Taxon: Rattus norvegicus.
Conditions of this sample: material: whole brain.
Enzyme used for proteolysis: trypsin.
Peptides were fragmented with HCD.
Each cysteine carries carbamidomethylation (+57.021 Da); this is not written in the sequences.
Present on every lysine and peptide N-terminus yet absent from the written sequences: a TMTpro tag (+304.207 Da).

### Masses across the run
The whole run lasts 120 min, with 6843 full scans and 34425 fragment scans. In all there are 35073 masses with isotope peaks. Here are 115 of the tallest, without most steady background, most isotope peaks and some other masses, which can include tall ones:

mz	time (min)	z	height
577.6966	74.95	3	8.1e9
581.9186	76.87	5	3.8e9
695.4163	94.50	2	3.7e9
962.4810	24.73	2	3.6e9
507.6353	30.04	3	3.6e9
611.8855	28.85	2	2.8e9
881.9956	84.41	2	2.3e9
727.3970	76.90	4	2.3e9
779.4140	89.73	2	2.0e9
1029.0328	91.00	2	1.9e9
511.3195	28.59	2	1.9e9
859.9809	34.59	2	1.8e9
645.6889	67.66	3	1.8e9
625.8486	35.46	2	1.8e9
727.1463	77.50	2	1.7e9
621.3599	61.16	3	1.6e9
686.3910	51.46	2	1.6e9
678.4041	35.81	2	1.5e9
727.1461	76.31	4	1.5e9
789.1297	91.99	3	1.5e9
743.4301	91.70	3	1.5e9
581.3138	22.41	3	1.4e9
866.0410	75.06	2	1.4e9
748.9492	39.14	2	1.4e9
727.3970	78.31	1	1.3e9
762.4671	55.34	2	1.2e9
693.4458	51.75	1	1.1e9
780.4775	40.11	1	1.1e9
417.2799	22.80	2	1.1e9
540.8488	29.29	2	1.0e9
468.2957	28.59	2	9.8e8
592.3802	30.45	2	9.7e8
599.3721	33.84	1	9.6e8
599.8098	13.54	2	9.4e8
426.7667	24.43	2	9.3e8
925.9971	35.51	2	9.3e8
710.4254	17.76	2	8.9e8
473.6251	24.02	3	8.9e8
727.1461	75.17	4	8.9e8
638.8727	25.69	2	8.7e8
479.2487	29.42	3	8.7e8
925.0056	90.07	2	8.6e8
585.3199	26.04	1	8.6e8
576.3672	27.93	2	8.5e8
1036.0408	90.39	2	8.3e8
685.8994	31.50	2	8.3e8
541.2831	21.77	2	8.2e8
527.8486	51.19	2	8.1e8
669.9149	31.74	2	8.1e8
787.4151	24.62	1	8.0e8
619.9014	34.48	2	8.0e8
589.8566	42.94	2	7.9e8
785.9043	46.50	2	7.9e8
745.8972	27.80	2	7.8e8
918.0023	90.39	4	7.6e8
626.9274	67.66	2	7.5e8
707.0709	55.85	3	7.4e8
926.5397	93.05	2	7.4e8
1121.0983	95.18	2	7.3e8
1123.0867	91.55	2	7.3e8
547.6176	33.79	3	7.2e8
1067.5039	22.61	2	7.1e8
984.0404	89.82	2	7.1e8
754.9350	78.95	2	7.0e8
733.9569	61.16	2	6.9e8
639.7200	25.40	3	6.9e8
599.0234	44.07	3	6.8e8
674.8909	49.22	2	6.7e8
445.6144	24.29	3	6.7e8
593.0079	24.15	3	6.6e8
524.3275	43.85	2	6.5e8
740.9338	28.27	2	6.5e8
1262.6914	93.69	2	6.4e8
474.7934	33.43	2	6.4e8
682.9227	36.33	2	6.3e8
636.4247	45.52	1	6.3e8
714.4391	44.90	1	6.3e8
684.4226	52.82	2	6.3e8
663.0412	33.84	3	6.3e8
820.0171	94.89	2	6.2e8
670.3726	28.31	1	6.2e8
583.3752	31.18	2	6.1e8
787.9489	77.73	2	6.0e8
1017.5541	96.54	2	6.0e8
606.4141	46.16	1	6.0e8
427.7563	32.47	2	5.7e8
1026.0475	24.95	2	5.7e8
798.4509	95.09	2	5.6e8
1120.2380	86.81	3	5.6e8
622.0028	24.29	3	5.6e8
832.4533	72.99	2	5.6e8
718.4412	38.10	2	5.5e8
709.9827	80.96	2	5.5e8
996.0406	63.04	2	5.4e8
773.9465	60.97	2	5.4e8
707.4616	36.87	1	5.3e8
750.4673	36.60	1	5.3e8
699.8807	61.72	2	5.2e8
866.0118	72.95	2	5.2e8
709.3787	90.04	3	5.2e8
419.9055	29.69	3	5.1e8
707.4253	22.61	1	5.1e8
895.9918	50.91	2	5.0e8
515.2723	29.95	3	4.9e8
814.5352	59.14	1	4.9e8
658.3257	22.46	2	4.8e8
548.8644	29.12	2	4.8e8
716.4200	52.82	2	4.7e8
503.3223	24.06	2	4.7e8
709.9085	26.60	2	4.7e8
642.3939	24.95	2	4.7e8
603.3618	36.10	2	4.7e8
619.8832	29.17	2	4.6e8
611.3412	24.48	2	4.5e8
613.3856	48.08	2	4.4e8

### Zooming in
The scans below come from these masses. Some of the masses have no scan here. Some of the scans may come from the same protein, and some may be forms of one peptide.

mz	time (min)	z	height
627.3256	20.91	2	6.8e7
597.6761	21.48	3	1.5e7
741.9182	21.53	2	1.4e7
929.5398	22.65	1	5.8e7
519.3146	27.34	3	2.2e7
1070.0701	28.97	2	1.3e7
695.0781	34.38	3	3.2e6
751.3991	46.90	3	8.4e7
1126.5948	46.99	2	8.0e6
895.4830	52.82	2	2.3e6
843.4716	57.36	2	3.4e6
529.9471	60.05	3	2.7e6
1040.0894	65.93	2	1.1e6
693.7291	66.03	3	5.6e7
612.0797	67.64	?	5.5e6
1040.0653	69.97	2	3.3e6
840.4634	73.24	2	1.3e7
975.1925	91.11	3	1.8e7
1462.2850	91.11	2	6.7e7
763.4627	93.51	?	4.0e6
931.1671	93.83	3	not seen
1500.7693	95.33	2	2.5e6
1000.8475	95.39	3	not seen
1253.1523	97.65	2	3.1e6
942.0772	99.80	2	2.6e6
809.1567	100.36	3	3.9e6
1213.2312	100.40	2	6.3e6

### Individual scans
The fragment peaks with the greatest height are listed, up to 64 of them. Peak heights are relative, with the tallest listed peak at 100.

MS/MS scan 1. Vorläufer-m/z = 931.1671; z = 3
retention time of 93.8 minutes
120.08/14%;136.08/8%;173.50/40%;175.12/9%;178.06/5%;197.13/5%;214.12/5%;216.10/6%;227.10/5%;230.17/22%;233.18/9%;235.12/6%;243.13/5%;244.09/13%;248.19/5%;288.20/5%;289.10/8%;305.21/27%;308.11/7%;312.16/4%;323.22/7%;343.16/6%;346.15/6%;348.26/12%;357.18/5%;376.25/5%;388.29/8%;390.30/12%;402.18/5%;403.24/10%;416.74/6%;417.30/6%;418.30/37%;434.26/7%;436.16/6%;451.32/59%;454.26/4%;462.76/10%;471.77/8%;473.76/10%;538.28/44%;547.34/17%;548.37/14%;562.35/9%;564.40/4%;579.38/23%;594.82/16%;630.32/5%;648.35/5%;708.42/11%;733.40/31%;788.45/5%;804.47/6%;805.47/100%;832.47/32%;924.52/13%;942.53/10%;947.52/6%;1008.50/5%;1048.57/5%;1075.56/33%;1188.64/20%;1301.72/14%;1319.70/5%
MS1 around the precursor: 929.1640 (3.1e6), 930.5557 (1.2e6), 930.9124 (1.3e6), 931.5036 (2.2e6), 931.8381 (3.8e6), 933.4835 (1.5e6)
Assignments:
451.32 → y1
579.38 → y2
708.42 → y3
805.47 → y4
403.24 → y4++
942.53 → y5
471.77 → y5++
418.30 → b1
547.34 → b2
733.40 → b4
832.47 → b5
1075.56 → b7
1188.64 → b8
1301.72 → b9
562.35 → y2-NH3
788.45 → y4-NH3
924.52 → y5-H2O
462.76 → y5-H2O++
390.30 → a1
804.47 → a5
214.12 → internal VN
216.10 → internal NE-CO
227.10 → internal PE
235.12 → internal HP
243.13 → internal EI
244.09 → internal NE
289.10 → internal CQ
308.11 → internal FC
343.16 → internal EVN
357.18 → internal NEI
402.18 → internal CQL
436.16 → internal FCQ
120.08 → imm(F)
305.21 → tag ion
Match: IEGEVNEILFCQLHPEQK - 99%
Source protein: eEF1A lysine and N-terminal methyltransferase (Mettl13, A0A8I5ZV13)

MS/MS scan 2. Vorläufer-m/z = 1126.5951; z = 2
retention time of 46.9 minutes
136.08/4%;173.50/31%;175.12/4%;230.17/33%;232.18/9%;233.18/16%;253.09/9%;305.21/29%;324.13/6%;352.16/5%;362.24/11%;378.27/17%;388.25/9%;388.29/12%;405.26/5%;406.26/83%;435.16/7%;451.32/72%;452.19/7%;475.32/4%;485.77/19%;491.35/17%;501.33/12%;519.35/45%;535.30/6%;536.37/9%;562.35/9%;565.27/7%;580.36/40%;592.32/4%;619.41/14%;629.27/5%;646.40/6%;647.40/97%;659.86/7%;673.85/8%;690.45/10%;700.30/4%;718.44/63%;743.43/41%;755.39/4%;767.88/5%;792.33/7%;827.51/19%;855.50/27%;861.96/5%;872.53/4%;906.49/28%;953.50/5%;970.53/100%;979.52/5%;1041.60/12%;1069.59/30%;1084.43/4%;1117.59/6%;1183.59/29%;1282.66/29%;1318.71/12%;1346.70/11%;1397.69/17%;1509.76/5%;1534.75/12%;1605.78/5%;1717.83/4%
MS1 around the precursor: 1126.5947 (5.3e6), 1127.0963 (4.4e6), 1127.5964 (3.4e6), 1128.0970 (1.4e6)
Assignments:
451.32 → y1
580.36 → y2
743.43 → y3
906.49 → y4
1183.59 → y7
1282.66 → y8
1397.69 → y9
1534.75 → y10
767.88 → y10++
1605.78 → y11
406.26 → b1
519.35 → b2
647.40 → b3
718.44 → b4
855.50 → b5
970.53 → b6
1069.59 → b7
535.30 → b7++
592.32 → b9++
1346.70 → b10
673.85 → b10++
1509.76 → b11
755.39 → b11++
562.35 → y2-H2O
501.33 → b2-H2O
953.50 → b6-NH3
378.27 → a1
491.35 → a2
619.41 → a3
690.45 → a4
827.51 → a5
1041.60 → a7
1318.71 → a10
1117.59 → prec-H2O++
253.09 → internal HD
324.13 → internal AHD
352.16 → internal HDV
452.19 → internal QAHD
136.08 → imm(Y)
305.21 → tag ion
Match: TIQAHDVGGYYYEK - 99%
Source protein: Microtubule-associated protein 1B (Map1b, P15205)

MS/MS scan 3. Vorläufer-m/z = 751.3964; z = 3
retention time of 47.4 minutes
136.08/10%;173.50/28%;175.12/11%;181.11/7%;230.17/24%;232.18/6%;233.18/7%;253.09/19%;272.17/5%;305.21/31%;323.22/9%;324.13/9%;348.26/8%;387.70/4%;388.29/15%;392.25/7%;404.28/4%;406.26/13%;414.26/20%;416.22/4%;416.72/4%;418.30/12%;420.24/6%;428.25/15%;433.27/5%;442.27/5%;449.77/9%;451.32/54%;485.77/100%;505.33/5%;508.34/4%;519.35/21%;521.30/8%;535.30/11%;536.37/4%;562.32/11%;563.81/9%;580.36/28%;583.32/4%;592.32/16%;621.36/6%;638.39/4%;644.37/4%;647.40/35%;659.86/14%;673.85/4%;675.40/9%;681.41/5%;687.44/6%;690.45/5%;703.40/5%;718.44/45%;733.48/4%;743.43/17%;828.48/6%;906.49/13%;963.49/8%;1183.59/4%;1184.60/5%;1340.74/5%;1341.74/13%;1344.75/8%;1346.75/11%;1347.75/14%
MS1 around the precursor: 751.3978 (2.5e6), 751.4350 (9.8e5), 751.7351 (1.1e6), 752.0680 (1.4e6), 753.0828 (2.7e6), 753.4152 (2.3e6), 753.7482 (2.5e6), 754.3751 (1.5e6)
The same neutral mass as scan 2, in a different charge state. Shared peaks include that scan's b7++, b9++, b10++, y1, y2, y3, y4 and y7.
Assignments:
451.32 → y1
580.36 → y2
743.43 → y3
906.49 → y4
1183.59 → y7
406.26 → b1
519.35 → b2
647.40 → b3
718.44 → b4
428.25 → b5++
485.77 → b6++
535.30 → b7++
563.81 → b8++
592.32 → b9++
673.85 → b10++
583.32 → b9-H2O++
690.45 → a4
253.09 → internal HD
324.13 → internal AHD
136.08 → imm(Y)
305.21 → tag ion
1184.60 → y7 iso1
Match: TIQAHDVGGYYYEK - 99%
Source protein: Microtubule-associated protein 1B (Map1b, P15205)

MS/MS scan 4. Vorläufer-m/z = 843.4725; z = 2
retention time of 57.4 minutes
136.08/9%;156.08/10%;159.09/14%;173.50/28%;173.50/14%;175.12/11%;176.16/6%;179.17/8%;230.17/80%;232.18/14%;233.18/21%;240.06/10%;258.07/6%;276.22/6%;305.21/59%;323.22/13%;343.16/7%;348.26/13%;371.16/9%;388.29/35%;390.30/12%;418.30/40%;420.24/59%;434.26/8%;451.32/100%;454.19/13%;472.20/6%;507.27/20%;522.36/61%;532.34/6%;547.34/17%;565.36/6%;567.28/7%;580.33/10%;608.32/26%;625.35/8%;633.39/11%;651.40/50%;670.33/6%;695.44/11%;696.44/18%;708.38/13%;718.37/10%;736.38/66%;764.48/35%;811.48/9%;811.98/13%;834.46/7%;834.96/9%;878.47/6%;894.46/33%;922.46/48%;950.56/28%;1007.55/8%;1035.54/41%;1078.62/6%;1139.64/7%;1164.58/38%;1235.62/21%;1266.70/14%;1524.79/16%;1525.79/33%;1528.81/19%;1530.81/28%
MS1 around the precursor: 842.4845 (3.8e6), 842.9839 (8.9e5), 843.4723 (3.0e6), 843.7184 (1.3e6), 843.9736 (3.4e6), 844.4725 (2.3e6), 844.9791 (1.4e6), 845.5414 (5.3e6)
Assignments:
451.32 → y1
522.36 → y2
651.40 → y3
764.48 → y4
950.56 → y5
1078.62 → y6
1266.70 → y8
420.24 → b1
507.27 → b2
608.32 → b3
736.38 → b4
922.46 → b5
1035.54 → b6
1164.58 → b7
1235.62 → b8
633.39 → y3-H2O
718.37 → b4-H2O
580.33 → a3
708.38 → a4
894.46 → a5
1007.55 → a6
834.46 → prec-H2O++
834.96 → prec-NH3++
159.09 → imm(W)
305.21 → tag ion
Match: DSTQWLEAK - 99%
Source protein: Dystrophin (Dmd, P11530)

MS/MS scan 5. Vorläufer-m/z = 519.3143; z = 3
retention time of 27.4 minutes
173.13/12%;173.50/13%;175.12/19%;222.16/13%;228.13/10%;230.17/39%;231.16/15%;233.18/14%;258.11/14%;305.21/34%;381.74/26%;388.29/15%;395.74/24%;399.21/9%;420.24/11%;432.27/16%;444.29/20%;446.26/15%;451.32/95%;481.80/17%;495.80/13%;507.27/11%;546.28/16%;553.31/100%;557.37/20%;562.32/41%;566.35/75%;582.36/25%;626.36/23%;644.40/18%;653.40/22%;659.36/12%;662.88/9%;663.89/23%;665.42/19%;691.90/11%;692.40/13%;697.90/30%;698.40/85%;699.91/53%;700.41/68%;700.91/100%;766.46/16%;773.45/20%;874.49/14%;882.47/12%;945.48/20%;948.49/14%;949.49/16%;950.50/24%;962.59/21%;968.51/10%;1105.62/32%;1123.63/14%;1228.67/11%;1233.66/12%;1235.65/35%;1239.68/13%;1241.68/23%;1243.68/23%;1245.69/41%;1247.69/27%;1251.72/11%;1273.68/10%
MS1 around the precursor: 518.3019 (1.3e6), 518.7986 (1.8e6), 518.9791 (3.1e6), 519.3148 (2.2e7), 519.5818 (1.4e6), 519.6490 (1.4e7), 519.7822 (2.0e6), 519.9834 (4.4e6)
Assignments:
451.32 → y1
566.35 → y2
665.42 → y3
766.46 → y4
231.16 → b1++
395.74 → b4++
446.26 → b5++
495.80 → b6++
1105.62 → b7
553.31 → b7++
557.37 → b2-NH3
644.40 → b3-NH3
773.45 → b4-NH3
874.49 → b5-NH3
305.21 → tag ion
Match: RLSETVDK - 99%
Source protein: Liprin-alpha-3 (Ppfia3, Q91Z79)

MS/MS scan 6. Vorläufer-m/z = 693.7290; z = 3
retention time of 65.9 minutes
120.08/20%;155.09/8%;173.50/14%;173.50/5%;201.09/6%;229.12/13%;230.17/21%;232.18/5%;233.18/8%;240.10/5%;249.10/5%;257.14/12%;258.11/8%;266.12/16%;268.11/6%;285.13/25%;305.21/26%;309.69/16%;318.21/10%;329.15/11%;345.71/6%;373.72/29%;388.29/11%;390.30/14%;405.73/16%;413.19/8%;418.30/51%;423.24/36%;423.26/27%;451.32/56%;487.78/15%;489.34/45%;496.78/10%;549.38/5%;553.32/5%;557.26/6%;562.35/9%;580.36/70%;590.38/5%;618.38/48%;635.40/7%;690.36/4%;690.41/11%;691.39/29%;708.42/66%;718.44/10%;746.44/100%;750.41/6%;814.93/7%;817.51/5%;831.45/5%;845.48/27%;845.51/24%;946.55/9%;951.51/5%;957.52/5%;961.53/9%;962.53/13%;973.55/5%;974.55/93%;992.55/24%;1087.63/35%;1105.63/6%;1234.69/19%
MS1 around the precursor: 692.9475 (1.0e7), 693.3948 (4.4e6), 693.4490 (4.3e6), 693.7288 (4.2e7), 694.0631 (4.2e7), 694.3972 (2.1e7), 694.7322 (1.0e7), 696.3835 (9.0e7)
Assignments:
451.32 → y1
580.36 → y2
708.42 → y3
845.48 → y4
423.24 → y4++
992.55 → y5
496.78 → y5++
1105.63 → y6
553.32 → y6++
831.45 → y11++
418.30 → b1
489.34 → b2
618.38 → b3
746.44 → b4
845.51 → b5
974.55 → b6
1087.63 → b7
1234.69 → b8
750.41 → b10++
814.93 → b11++
562.35 → y2-H2O
690.41 → y3-H2O
691.39 → y3-NH3
345.71 → y3-H2O++
487.78 → y5-H2O++
957.52 → b6-NH3
390.30 → a1
590.38 → a3
718.44 → a4
817.51 → a5
946.55 → a6
201.09 → internal AE
229.12 → internal VE
240.10 → internal EQ-H2O
257.14 → internal FH-CO
258.11 → internal EQ
266.12 → internal HQ
285.13 → internal FH
329.15 → internal AEQ
413.19 → internal FHQ
120.08 → imm(F)
305.21 → tag ion
Match: IAEQVEIFHQEK - 99%
Source protein: Catenin alpha-2 (Ctnna2, A0ABK0LFY4)

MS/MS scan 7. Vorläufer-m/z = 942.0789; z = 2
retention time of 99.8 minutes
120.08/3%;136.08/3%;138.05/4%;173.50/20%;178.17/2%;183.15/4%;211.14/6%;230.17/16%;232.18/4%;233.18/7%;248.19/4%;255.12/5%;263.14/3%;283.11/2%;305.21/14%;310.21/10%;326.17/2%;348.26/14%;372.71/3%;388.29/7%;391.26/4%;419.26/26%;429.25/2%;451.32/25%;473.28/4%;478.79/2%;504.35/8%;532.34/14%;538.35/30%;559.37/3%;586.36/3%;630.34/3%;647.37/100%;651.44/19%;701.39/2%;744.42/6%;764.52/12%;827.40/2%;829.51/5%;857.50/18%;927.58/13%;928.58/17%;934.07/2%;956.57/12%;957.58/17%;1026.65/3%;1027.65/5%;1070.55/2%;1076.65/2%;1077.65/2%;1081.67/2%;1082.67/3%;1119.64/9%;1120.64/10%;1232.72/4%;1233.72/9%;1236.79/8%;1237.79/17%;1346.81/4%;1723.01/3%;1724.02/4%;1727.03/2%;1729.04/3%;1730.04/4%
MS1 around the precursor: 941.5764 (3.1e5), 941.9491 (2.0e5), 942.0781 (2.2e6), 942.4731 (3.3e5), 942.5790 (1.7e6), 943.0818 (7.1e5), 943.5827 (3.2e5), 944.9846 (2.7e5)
Assignments:
451.32 → y1
538.35 → y2
651.44 → y3
764.52 → y4
927.58 → y5
1026.65 → y6
1236.79 → y8
419.26 → b1
532.34 → b2
647.37 → b3
744.42 → b4
857.50 → b5
956.57 → b6
1119.64 → b7
1232.72 → b8
630.34 → b3-NH3
391.26 → a1
504.35 → a2
829.51 → a5
928.58 → a6
183.15 → internal PL-CO
211.14 → internal PL
263.14 → internal VY
310.21 → internal PLV
326.17 → internal LDP
473.28 → internal PLVY
586.36 → internal PLVYL
136.08 → imm(Y)
305.21 → tag ion
1120.64 → b7 iso1
Match: NLDPLVYLLSK - 99%
Source protein: Gamma-tubulin complex component (Tubgcp2, A6HXD6)

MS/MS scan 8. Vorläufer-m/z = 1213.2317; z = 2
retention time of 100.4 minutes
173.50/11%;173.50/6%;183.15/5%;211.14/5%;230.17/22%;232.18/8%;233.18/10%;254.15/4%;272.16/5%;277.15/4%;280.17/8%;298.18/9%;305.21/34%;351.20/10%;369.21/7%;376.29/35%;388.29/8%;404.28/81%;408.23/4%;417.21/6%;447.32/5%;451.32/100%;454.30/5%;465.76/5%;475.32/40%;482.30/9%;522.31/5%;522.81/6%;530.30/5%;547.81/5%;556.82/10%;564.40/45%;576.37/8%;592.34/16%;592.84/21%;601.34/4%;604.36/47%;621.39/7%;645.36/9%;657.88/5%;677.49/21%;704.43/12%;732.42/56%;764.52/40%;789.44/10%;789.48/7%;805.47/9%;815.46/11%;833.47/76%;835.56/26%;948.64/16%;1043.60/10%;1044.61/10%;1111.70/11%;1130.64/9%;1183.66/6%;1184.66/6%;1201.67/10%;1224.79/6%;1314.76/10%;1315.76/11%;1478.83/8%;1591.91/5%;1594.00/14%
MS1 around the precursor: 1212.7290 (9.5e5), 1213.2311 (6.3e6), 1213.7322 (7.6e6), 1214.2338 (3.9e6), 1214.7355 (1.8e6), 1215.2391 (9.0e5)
Assignments:
451.32 → y1
564.40 → y2
677.49 → y3
764.52 → y4
835.56 → y5
948.64 → y6
1111.70 → y7
1224.79 → y8
404.28 → b1
475.32 → b2
604.36 → b3
732.42 → b4
833.47 → b5
1043.60 → b7
1130.64 → b8
1201.67 → b9
1314.76 → b10
815.46 → b5-H2O
1183.66 → b9-H2O
376.29 → a1
447.32 → a2
576.37 → a3
704.43 → a4
805.47 → a5
183.15 → internal PL-CO
211.14 → internal PL
254.15 → internal LSA-H2O
272.16 → internal LSA
277.15 → internal LY
280.17 → internal PLS-H2O
298.18 → internal PLS
369.21 → internal PLSA
482.30 → internal PLSAL
645.36 → internal PLSALY
305.21 → tag ion
1044.61 → b7 iso1
1184.66 → b9-H2O iso1
1315.76 → b10 iso1
Match: VAEQTPLSALYLASLIK - 99%
Source protein: Aldehyde dehydrogenase X, mitochondrial (Aldh1b1, Q66HF8)

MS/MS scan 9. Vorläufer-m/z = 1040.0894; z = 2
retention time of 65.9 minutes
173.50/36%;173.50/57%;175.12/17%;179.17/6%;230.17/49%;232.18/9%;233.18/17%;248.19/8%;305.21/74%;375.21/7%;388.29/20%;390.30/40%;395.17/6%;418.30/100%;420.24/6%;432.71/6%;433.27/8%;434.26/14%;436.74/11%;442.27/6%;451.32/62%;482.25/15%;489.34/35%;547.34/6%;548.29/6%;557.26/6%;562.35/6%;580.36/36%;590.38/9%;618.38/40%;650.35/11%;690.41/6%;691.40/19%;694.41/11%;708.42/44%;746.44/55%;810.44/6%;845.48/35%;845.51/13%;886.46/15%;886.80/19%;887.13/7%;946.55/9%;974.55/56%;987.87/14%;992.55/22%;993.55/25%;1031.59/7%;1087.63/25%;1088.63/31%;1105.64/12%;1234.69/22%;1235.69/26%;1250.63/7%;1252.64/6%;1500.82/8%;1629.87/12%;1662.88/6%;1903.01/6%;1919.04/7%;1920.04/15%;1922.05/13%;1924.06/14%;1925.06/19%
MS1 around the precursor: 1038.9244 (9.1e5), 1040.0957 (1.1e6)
Same neutral mass as scan 6, at another charge and at about the same time. Shared peaks include that scan's b7, b8, y1, y2, y3, y4, y5 and y6.
Assignments:
451.32 → y1
580.36 → y2
708.42 → y3
845.48 → y4
992.55 → y5
1105.64 → y6
418.30 → b1
489.34 → b2
618.38 → b3
746.44 → b4
845.51 → b5
974.55 → b6
1087.63 → b7
1234.69 → b8
562.35 → y2-H2O
690.41 → y3-H2O
691.40 → y3-NH3
390.30 → a1
590.38 → a3
946.55 → a6
1031.59 → prec-NH3++
395.17 → internal HQE
305.21 → tag ion
993.55 → y5 iso1
1088.63 → b7 iso1
1235.69 → b8 iso1
Match: IAEQVEIFHQEK - 99%
Source protein: Catenin alpha-2 (Ctnna2, A0ABK0LFY4)

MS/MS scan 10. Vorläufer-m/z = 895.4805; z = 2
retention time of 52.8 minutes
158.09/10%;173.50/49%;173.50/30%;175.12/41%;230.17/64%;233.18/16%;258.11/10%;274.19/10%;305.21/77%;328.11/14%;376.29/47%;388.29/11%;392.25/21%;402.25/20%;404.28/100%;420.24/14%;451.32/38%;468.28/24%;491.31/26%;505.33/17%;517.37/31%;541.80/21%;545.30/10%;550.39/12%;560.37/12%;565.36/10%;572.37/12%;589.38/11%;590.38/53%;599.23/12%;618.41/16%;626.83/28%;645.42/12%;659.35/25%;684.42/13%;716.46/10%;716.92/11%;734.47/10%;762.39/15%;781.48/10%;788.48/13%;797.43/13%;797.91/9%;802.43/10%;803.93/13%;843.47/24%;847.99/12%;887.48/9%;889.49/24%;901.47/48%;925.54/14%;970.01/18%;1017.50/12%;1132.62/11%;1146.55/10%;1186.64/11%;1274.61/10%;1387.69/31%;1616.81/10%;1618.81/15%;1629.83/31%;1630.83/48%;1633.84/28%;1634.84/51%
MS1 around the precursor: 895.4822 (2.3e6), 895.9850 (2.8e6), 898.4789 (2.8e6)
Assignments:
175.12 → y1
274.19 → y2
402.25 → y3
659.35 → y5
901.47 → y7
404.28 → b1
517.37 → b2
645.42 → b3
889.49 → b5
158.09 → y1-NH3
376.29 → a1
305.21 → tag ion
Match: VLQEDLEQEQVR - 99%
Source protein: Dystrophin (Dmd, P11530)

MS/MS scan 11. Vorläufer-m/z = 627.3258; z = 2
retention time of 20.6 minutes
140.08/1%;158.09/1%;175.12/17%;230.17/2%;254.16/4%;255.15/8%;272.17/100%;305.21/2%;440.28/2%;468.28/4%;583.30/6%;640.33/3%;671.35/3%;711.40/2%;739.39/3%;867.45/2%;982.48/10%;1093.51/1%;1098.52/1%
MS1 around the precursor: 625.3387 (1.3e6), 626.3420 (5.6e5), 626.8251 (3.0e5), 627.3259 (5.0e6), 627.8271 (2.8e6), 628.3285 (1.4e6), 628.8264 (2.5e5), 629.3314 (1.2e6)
Assignments:
175.12 → y1
272.17 → y2
671.35 → y6
468.28 → b1
583.30 → b2
640.33 → b3
739.39 → b4
867.45 → b5
982.48 → b6
158.09 → y1-NH3
254.16 → y2-H2O
255.15 → y2-NH3
440.28 → a1
711.40 → a4
305.21 → tag ion
Match: YDGVQDPR - 99%
Source protein: Membrane-associated progesterone receptor component 1 (Pgrmc1, P70580)

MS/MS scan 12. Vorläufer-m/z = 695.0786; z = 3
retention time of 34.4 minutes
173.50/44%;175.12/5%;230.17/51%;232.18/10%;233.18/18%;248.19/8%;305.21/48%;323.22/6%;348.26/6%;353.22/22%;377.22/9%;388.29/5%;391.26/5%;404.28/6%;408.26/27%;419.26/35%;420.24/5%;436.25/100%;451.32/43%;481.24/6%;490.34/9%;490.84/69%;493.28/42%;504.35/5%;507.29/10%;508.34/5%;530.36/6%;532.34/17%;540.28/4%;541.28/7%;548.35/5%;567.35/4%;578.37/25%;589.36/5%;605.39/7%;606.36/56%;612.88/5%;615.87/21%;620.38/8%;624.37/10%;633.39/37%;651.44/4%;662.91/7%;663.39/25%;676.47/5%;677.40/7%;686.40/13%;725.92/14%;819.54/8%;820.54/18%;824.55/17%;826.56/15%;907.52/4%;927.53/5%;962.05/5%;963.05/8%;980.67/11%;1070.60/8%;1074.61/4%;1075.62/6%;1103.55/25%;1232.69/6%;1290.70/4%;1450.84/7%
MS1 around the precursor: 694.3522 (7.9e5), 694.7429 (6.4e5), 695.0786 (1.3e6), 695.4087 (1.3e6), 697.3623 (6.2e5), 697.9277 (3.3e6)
Assignments:
451.32 → y1
980.67 → y3
490.84 → y3++
548.35 → y4++
612.88 → y5++
677.40 → y6++
1450.84 → y7
725.92 → y7++
419.26 → b1
532.34 → b2
633.39 → b3
1103.55 → b7
391.26 → a1
504.35 → a2
605.39 → a3
305.21 → tag ion
Match: NLTPEEDPKK - 99%
Source protein: Phosphatase and actin regulator 4 (Phactr4, A0A8I6AQY6)

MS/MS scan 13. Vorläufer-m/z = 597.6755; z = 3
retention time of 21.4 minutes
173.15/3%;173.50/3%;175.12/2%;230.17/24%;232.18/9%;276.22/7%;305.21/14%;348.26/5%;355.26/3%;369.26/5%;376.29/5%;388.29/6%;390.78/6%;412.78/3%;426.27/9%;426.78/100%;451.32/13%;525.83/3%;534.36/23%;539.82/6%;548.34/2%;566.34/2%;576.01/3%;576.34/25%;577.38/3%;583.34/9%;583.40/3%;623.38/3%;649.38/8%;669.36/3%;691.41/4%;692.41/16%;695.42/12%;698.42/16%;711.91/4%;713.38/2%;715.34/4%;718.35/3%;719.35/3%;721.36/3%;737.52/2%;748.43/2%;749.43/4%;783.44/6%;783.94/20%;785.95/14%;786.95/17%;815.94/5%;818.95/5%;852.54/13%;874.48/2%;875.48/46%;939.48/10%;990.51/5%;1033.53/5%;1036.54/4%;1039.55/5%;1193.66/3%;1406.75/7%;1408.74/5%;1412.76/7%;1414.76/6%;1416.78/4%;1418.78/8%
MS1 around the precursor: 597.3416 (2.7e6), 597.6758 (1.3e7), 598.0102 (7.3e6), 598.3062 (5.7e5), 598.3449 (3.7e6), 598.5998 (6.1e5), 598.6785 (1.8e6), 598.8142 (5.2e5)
Assignments:
451.32 → y1
713.38 → y3
939.48 → y5
737.52 → b1
369.26 → b1++
852.54 → b2
426.78 → b2++
539.82 → b4++
1193.66 → b5
534.36 → y2-CH4SO
649.38 → y3-CH4SO
875.48 → y5-CH4SO
990.51 → y6-CH4SO
576.34 → prec-CH4SO+++
305.21 → tag ion
Match: KDPEDM[+15.9949]K - 99%
Source protein: a variant or close relative of Breast carcinoma-amplified sequence 1 homolog (Bcas1, Q3ZB98)

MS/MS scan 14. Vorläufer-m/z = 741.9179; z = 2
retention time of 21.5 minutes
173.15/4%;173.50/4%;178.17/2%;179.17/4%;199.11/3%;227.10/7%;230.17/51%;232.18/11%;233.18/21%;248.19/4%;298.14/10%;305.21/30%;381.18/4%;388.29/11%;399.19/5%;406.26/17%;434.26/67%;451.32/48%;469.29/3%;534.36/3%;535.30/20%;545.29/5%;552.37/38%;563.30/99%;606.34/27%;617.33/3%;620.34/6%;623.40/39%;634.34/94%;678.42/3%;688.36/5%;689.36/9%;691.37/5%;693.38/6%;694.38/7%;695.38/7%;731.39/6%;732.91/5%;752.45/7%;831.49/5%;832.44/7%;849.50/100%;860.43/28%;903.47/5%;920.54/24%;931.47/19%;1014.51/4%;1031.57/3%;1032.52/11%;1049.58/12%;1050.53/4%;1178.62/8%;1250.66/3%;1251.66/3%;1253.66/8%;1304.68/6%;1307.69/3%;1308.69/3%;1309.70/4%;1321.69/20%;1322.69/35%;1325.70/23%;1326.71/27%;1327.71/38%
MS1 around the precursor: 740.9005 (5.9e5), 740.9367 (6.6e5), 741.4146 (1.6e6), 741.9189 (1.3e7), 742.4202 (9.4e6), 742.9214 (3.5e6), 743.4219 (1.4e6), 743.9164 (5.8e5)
Assignments:
451.32 → y1
552.37 → y2
623.40 → y3
752.45 → y4
849.50 → y5
920.54 → y6
1049.58 → y7
434.26 → b1
563.30 → b2
634.34 → b3
731.39 → b4
860.43 → b5
931.47 → b6
1032.52 → b7
534.36 → y2-H2O
831.49 → y5-H2O
1031.57 → y7-H2O
545.29 → b2-H2O
1014.51 → b7-H2O
406.26 → a1
535.30 → a2
606.34 → a3
832.44 → a5
903.47 → a6
732.91 → prec-H2O++
199.11 → internal PE-CO
227.10 → internal PE
298.14 → internal EAP
399.19 → internal PEAT
305.21 → tag ion
Match: EEAPEATK - 99%
Source protein: Microtubule-associated protein 1B (Map1b, P15205)

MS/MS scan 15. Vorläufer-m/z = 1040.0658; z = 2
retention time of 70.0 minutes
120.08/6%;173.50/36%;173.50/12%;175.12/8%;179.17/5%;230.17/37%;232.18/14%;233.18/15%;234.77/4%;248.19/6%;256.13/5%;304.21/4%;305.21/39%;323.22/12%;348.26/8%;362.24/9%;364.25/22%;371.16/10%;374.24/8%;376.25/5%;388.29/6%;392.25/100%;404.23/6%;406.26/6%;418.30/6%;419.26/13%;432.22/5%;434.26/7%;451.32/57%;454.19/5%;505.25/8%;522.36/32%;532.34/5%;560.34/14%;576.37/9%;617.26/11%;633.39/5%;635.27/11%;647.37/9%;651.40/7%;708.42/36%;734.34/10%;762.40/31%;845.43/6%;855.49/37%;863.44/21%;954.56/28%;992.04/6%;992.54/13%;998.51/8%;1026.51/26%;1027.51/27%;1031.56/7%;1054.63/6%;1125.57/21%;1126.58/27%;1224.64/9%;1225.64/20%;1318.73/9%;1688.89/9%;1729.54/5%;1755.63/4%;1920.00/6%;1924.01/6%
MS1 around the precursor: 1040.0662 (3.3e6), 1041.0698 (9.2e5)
Assignments:
451.32 → y1
522.36 → y2
651.40 → y3
708.42 → y4
855.49 → y5
954.56 → y6
392.25 → b1
560.34 → b3
647.37 → b4
762.40 → b5
863.44 → b6
1026.51 → b7
1125.57 → b8
1224.64 → b9
633.39 → y3-H2O
845.43 → b6-H2O
364.25 → a1
532.34 → a3
998.51 → a7
1031.56 → prec-NH3++
256.13 → internal PAS
371.16 → internal PASD
635.27 → internal PASDTY
120.08 → imm(F)
305.21 → tag ion
1027.51 → b7 iso1
1126.58 → b8 iso1
Match: SPASDTYVVFGEAK - 99%
Source protein: NAC alpha domain containing (Nacad, A0ABK0L8A8)

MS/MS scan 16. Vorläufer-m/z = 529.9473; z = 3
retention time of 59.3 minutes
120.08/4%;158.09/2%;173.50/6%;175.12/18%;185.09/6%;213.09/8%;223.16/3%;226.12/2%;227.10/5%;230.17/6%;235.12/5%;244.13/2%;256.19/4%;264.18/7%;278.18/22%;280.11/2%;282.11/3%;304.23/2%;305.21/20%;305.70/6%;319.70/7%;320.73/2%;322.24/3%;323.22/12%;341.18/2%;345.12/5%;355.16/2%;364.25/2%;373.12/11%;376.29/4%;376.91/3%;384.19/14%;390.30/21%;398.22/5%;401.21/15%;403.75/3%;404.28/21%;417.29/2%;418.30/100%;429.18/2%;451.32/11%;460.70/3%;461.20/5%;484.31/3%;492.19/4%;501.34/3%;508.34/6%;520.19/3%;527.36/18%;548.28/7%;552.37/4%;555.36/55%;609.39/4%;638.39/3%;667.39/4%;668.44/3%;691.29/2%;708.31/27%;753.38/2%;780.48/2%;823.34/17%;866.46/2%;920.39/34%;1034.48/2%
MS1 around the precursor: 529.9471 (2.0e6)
Assignments:
175.12 → y1
401.21 → y3
548.28 → y4
708.31 → y5
823.34 → y6
920.39 → y7
460.70 → y7++
418.30 → b1
555.36 → b2
278.18 → b2++
668.44 → b3
158.09 → y1-NH3
384.19 → y3-NH3
691.29 → y5-NH3
390.30 → a1
527.36 → a2
185.09 → internal PD-CO
213.09 → internal PD
227.10 → internal PE
373.12 → internal PDC
520.19 → internal PDCF
120.08 → imm(F)
305.21 → tag ion
Match: IHIPDCFPER - 99%
Source protein: Potassium channel tetramerization domain containing 8 (Kctd8, A0ABK0LAW4)

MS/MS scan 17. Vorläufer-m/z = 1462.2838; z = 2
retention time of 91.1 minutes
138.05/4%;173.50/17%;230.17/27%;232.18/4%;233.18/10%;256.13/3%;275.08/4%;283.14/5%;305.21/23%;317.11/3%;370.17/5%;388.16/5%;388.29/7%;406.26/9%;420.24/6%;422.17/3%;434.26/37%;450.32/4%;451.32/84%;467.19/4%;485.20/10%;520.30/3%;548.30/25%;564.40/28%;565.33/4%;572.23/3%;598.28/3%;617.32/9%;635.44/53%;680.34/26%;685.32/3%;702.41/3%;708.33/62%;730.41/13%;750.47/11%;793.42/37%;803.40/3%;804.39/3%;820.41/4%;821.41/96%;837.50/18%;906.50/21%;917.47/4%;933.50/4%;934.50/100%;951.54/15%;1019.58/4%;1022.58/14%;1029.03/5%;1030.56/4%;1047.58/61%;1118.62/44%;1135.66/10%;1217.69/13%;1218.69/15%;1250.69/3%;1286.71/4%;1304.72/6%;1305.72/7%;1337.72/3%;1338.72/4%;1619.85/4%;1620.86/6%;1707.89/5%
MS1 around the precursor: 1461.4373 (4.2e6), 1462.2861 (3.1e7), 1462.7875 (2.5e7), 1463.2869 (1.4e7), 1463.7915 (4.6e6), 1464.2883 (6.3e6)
Assignments:
451.32 → y1
564.40 → y2
635.44 → y3
750.47 → y4
837.50 → y5
951.54 → y6
1022.58 → y7
1135.66 → y8
1250.69 → y9
1337.72 → y10
1619.85 → y13
434.26 → b1
548.30 → b2
708.33 → b3
821.41 → b4
934.50 → b5
1047.58 → b6
1118.62 → b7
1217.69 → b8
1304.72 → b9
803.40 → b4-H2O
804.39 → b4-NH3
917.47 → b5-NH3
1030.56 → b6-NH3
1286.71 → b9-H2O
406.26 → a1
520.30 → a2
680.34 → a3
793.42 → a4
906.50 → a5
1019.58 → a6
256.13 → internal SPA
275.08 → internal NC
283.14 → internal PAN
317.11 → internal NSD
370.17 → internal SPAN
388.16 → internal NCL
485.20 → internal PANSD
598.28 → internal PANSDL
305.21 → tag ion
1218.69 → b8 iso1
1305.72 → b9 iso1
1338.72 → y10 iso1
1620.86 → y13 iso1
Match: ENCLILAVSPANSDLANSDALK - 99%
Source protein: Dynamin-1 (Dnm1, P21575)

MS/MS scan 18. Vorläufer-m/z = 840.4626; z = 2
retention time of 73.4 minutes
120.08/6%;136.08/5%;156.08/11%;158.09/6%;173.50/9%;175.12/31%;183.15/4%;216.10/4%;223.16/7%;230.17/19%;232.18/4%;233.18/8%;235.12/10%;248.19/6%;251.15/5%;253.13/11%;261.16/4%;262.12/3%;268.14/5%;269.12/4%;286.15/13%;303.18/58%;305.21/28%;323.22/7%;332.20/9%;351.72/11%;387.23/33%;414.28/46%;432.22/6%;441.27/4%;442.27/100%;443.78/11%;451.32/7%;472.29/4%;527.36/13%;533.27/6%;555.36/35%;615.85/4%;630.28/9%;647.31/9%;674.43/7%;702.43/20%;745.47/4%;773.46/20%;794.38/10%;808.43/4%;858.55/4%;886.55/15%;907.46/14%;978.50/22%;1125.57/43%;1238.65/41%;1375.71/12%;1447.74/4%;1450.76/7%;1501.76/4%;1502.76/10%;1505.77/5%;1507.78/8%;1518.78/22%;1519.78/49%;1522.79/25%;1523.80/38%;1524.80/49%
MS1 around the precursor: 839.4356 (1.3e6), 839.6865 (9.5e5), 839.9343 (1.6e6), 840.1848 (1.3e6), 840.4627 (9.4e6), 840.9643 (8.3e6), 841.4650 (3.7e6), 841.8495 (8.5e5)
Assignments:
175.12 → y1
303.18 → y2
432.22 → y3
533.27 → y4
647.31 → y5
794.38 → y6
907.46 → y7
978.50 → y8
1125.57 → y9
1238.65 → y10
442.27 → b1
555.36 → b2
702.43 → b3
773.46 → b4
886.55 → b5
443.78 → b5++
158.09 → y1-NH3
286.15 → y2-NH3
630.28 → y5-NH3
615.85 → b8-H2O++
414.28 → a1
527.36 → a2
674.43 → a3
745.47 → a4
858.55 → a5
216.10 → internal NT
261.16 → internal IF
262.12 → internal FN
332.20 → internal IFA
120.08 → imm(F)
305.21 → tag ion
Match: HIFALFNTEQR - 99%
Source protein: Dynamin-1 (Dnm1, P21575)

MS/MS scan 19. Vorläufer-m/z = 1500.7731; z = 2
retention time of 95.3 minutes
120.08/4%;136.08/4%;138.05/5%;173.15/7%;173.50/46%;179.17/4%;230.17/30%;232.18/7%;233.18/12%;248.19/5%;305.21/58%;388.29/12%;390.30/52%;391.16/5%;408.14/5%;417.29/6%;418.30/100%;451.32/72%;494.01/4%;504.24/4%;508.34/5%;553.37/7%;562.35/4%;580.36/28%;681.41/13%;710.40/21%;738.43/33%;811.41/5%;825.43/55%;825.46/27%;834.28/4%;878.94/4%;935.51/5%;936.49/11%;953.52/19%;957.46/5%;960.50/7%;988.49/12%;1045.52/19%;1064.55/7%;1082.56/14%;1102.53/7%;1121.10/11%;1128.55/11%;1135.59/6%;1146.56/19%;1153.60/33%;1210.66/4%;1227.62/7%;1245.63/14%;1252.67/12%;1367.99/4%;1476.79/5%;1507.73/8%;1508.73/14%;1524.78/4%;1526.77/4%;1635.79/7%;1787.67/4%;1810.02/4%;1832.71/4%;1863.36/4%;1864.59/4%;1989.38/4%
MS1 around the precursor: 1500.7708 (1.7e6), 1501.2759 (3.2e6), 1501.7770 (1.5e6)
Assignments:
451.32 → y1
580.36 → y2
681.41 → y3
738.43 → y4
825.46 → y5
953.52 → y6
1082.56 → y7
1153.60 → y8
1252.67 → y9
418.30 → b1
710.40 → b3
825.43 → b4
988.49 → b5
1045.52 → b6
1146.56 → b7
1245.63 → b8
1507.73 → b10
1635.79 → b11
562.35 → y2-H2O
935.51 → y6-H2O
936.49 → y6-NH3
1064.55 → y7-H2O
1135.59 → y8-H2O
1476.79 → y11-NH3
1128.55 → b7-H2O
1227.62 → b8-H2O
390.30 → a1
553.37 → a2
960.50 → a5
391.16 → internal FDQ
408.14 → internal YED
504.24 → internal FDQL
120.08 → imm(F)
136.08 → imm(Y)
305.21 → tag ion
1508.73 → b10 iso1
Match: IYEDYGTVFDQLVAEQSGTEK - 99%
Source protein: TIAM Rac1 associated GEF 2 (Tiam2, D3ZMS5)

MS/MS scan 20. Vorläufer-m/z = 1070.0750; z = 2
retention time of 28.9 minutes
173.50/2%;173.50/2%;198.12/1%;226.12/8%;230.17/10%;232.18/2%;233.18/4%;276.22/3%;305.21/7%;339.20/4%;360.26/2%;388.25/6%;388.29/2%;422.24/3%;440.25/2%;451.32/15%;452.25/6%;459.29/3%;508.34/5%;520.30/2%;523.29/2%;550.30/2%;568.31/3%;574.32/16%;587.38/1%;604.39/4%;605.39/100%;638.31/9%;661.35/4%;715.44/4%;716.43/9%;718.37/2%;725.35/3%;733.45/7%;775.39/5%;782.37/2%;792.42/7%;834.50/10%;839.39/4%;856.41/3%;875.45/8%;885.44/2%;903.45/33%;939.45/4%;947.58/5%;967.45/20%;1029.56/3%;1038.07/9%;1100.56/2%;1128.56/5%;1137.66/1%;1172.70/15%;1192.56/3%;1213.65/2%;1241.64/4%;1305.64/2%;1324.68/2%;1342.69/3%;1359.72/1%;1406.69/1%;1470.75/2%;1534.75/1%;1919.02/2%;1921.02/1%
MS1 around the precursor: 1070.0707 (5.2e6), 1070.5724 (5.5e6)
Assignments:
451.32 → y1
508.34 → y2
605.39 → y3
733.45 → y4
834.50 → y5
947.58 → y6
1172.70 → y8
452.25 → b1
523.29 → b2
638.31 → b3
725.35 → b4
782.37 → b5
839.39 → b6
967.45 → b7
1192.56 → b9
1305.64 → b10
1406.69 → b11
1534.75 → b12
587.38 → y3-H2O
715.44 → y4-H2O
716.43 → y4-NH3
459.29 → b2-CH4SO
574.32 → b3-CH4SO
661.35 → b4-CH4SO
718.37 → b5-CH4SO
775.39 → b6-CH4SO
903.45 → b7-CH4SO
1128.56 → b9-CH4SO
1241.64 → b10-CH4SO
1342.69 → b11-CH4SO
1470.75 → b12-CH4SO
939.45 → a7
1038.07 → prec-CH4SO++
198.12 → internal QP-CO
226.12 → internal QP
339.20 → internal PQL
440.25 → internal PQLT
568.31 → internal PQLTQ
305.21 → tag ion
Match: M[+15.9949]ADSGGQPQLTQPGK - 99%
Source protein: Protein NDRG2 (Ndrg2, Q8VBU2)

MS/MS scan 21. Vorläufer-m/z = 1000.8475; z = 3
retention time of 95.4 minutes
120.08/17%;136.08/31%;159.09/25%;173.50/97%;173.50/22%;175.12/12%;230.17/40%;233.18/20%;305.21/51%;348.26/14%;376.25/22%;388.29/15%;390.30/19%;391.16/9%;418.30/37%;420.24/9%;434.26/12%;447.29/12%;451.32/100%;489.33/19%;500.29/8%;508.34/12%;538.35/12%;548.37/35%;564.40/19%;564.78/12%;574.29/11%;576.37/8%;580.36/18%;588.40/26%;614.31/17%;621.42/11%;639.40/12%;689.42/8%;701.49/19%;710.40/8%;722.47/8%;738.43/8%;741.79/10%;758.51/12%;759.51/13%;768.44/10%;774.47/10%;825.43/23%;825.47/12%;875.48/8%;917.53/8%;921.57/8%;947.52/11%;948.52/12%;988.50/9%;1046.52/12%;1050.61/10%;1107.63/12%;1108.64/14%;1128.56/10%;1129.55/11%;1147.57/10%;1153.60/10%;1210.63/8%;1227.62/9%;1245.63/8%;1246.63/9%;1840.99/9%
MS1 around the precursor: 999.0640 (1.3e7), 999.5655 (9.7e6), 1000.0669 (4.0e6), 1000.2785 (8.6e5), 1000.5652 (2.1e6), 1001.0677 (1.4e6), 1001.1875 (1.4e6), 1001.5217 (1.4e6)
Same neutral mass as scan 19, at another charge and at about the same time. The peaks in common include that scan's b4, b5, b8, y1, y2, y4, y5 and y8.
Assignments:
451.32 → y1
580.36 → y2
738.43 → y4
825.47 → y5
1153.60 → y8
418.30 → b1
710.40 → b3
825.43 → b4
988.50 → b5
1245.63 → b8
1128.56 → b7-H2O
1227.62 → b8-H2O
390.30 → a1
391.16 → internal FDQ
120.08 → imm(F)
136.08 → imm(Y)
305.21 → tag ion
1129.55 → b7-H2O iso1
1246.63 → b8 iso1
Match: IYEDYGTVFDQLVAEQSGTEK - 99%
Source protein: TIAM Rac1 associated GEF 2 (Tiam2, D3ZMS5)

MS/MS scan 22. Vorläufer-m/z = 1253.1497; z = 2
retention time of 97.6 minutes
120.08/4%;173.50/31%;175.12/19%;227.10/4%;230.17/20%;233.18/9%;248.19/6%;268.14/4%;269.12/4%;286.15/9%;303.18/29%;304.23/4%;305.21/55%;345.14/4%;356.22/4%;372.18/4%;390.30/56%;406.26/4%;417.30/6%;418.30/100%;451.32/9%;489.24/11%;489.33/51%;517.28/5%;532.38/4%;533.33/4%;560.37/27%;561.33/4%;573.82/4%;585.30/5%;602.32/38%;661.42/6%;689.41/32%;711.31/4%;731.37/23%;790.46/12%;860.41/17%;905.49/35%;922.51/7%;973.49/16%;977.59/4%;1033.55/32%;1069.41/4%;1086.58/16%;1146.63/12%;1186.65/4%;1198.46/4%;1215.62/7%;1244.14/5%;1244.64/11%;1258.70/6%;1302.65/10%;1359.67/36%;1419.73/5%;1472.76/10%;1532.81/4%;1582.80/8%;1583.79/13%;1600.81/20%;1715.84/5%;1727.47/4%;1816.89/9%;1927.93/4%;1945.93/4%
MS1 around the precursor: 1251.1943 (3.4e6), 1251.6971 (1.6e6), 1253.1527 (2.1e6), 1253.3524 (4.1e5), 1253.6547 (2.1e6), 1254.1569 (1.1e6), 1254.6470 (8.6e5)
Assignments:
175.12 → y1
303.18 → y2
489.24 → y4
602.32 → y5
731.37 → y6
860.41 → y7
973.49 → y8
1086.58 → y9
1215.62 → y10
1302.65 → y11
1359.67 → y12
1472.76 → y13
1600.81 → y14
1715.84 → y15
1816.89 → y16
1945.93 → y17
418.30 → b1
489.33 → b2
560.37 → b3
689.41 → b4
790.46 → b5
905.49 → b6
1033.55 → b7
1146.63 → b8
1419.73 → b11
1532.81 → b12
286.15 → y2-NH3
585.30 → y5-NH3
1582.80 → y14-H2O
1583.79 → y14-NH3
1927.93 → y17-H2O
390.30 → a1
532.38 → a3
661.42 → a4
1244.14 → prec-H2O++
1244.64 → prec-NH3++
345.14 → internal TDQ
356.22 → internal EII
372.18 → internal IEE
305.21 → tag ion
Match: IAAETDQIGSEIIEELGEQR - 99%
Source protein: Vesicle transport through interaction with t-SNAREs homolog 1B (Vti1b, P58200)

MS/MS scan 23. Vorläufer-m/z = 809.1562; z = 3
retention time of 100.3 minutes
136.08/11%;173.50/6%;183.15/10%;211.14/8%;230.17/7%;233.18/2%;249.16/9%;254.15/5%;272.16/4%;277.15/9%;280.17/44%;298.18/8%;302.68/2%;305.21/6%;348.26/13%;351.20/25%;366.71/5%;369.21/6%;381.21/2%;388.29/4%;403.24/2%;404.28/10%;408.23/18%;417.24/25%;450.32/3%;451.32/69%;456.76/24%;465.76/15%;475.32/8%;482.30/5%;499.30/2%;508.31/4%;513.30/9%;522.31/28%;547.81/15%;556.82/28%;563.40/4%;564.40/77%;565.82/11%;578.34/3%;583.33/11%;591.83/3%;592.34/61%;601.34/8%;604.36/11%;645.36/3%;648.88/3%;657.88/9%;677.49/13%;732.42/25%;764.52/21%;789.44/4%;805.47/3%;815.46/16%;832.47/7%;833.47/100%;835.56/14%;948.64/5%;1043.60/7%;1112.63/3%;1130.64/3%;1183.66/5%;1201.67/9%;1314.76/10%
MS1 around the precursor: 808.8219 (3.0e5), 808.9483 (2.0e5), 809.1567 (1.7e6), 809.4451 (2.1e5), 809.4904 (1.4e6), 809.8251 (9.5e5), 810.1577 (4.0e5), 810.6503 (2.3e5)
Same neutral mass as scan 8, in a different charge state and at about the same time. Recurring here: scan 8's b9, b10, y1, y2, y3, y4, y5 and y6.
Assignments:
451.32 → y1
564.40 → y2
677.49 → y3
764.52 → y4
835.56 → y5
948.64 → y6
404.28 → b1
475.32 → b2
604.36 → b3
732.42 → b4
833.47 → b5
1043.60 → b7
1130.64 → b8
1201.67 → b9
1314.76 → b10
815.46 → b5-H2O
1112.63 → b8-H2O
1183.66 → b9-H2O
805.47 → a5
183.15 → internal PL-CO
211.14 → internal PL
249.16 → internal LY-CO
254.15 → internal LSA-H2O
272.16 → internal LSA
277.15 → internal LY
280.17 → internal PLS-H2O
298.18 → internal PLS
369.21 → internal PLSA
482.30 → internal PLSAL
645.36 → internal PLSALY
136.08 → imm(Y)
305.21 → tag ion
Match: VAEQTPLSALYLASLIK - 99%
Source protein: Aldehyde dehydrogenase X, mitochondrial (Aldh1b1, Q66HF8)

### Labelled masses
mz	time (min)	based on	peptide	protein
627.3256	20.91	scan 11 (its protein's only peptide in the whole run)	YDGVQDPR	Pgrmc1 (rests on one peptide)
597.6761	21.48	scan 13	KDPEDM[+15.9949]K	a variant or close relative of Bcas1
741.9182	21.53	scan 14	EEAPEATK	Map1b
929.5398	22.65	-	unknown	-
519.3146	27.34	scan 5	RLSETVDK	Ppfia3
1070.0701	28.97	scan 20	M[+15.9949]ADSGGQPQLTQPGK	Ndrg2
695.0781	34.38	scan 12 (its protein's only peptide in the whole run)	NLTPEEDPKK	Phactr4 (rests on one peptide)
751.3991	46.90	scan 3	TIQAHDVGGYYYEK	Map1b
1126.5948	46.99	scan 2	TIQAHDVGGYYYEK	Map1b
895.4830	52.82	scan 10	VLQEDLEQEQVR	Dmd
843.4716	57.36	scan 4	DSTQWLEAK	Dmd
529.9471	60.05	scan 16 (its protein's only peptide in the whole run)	IHIPDCFPER	Kctd8 (rests on one peptide)
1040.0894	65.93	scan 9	IAEQVEIFHQEK	Ctnna2
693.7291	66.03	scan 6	IAEQVEIFHQEK	Ctnna2
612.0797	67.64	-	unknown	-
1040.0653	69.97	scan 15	SPASDTYVVFGEAK	Nacad
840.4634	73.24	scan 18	HIFALFNTEQR	Dnm1
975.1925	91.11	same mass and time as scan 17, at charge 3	ENCLILAVSPANSDLANSDALK	Dnm1
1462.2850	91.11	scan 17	ENCLILAVSPANSDLANSDALK	Dnm1
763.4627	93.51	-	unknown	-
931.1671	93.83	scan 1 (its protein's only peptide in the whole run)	IEGEVNEILFCQLHPEQK	Mettl13 (rests on one peptide)
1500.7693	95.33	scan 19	IYEDYGTVFDQLVAEQSGTEK	Tiam2
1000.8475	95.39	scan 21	IYEDYGTVFDQLVAEQSGTEK	Tiam2
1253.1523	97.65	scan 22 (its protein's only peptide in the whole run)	IAAETDQIGSEIIEELGEQR	Vti1b (rests on one peptide)
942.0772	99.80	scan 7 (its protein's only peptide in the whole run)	NLDPLVYLLSK	Tubgcp2 (rests on one peptide)
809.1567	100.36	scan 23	VAEQTPLSALYLASLIK	Aldh1b1
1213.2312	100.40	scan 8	VAEQTPLSALYLASLIK	Aldh1b1

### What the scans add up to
- Scans 2, 3 and 14: 2 peptides of Microtubule-associated protein 1B (Map1b, P15205). These scans cover residues 563-570 and 1888-1901 of its 2461 residues.
- Scans 4 and 10: 2 peptides of Dystrophin (Dmd, P11530). These scans cover residues 496-507 and 2573-2581 of its 3677 residues.
- Scans 17 and 18: 2 peptides of Dynamin-1 (Dnm1, P21575). These scans cover residues 167-188 and 584-594 of its 864 residues.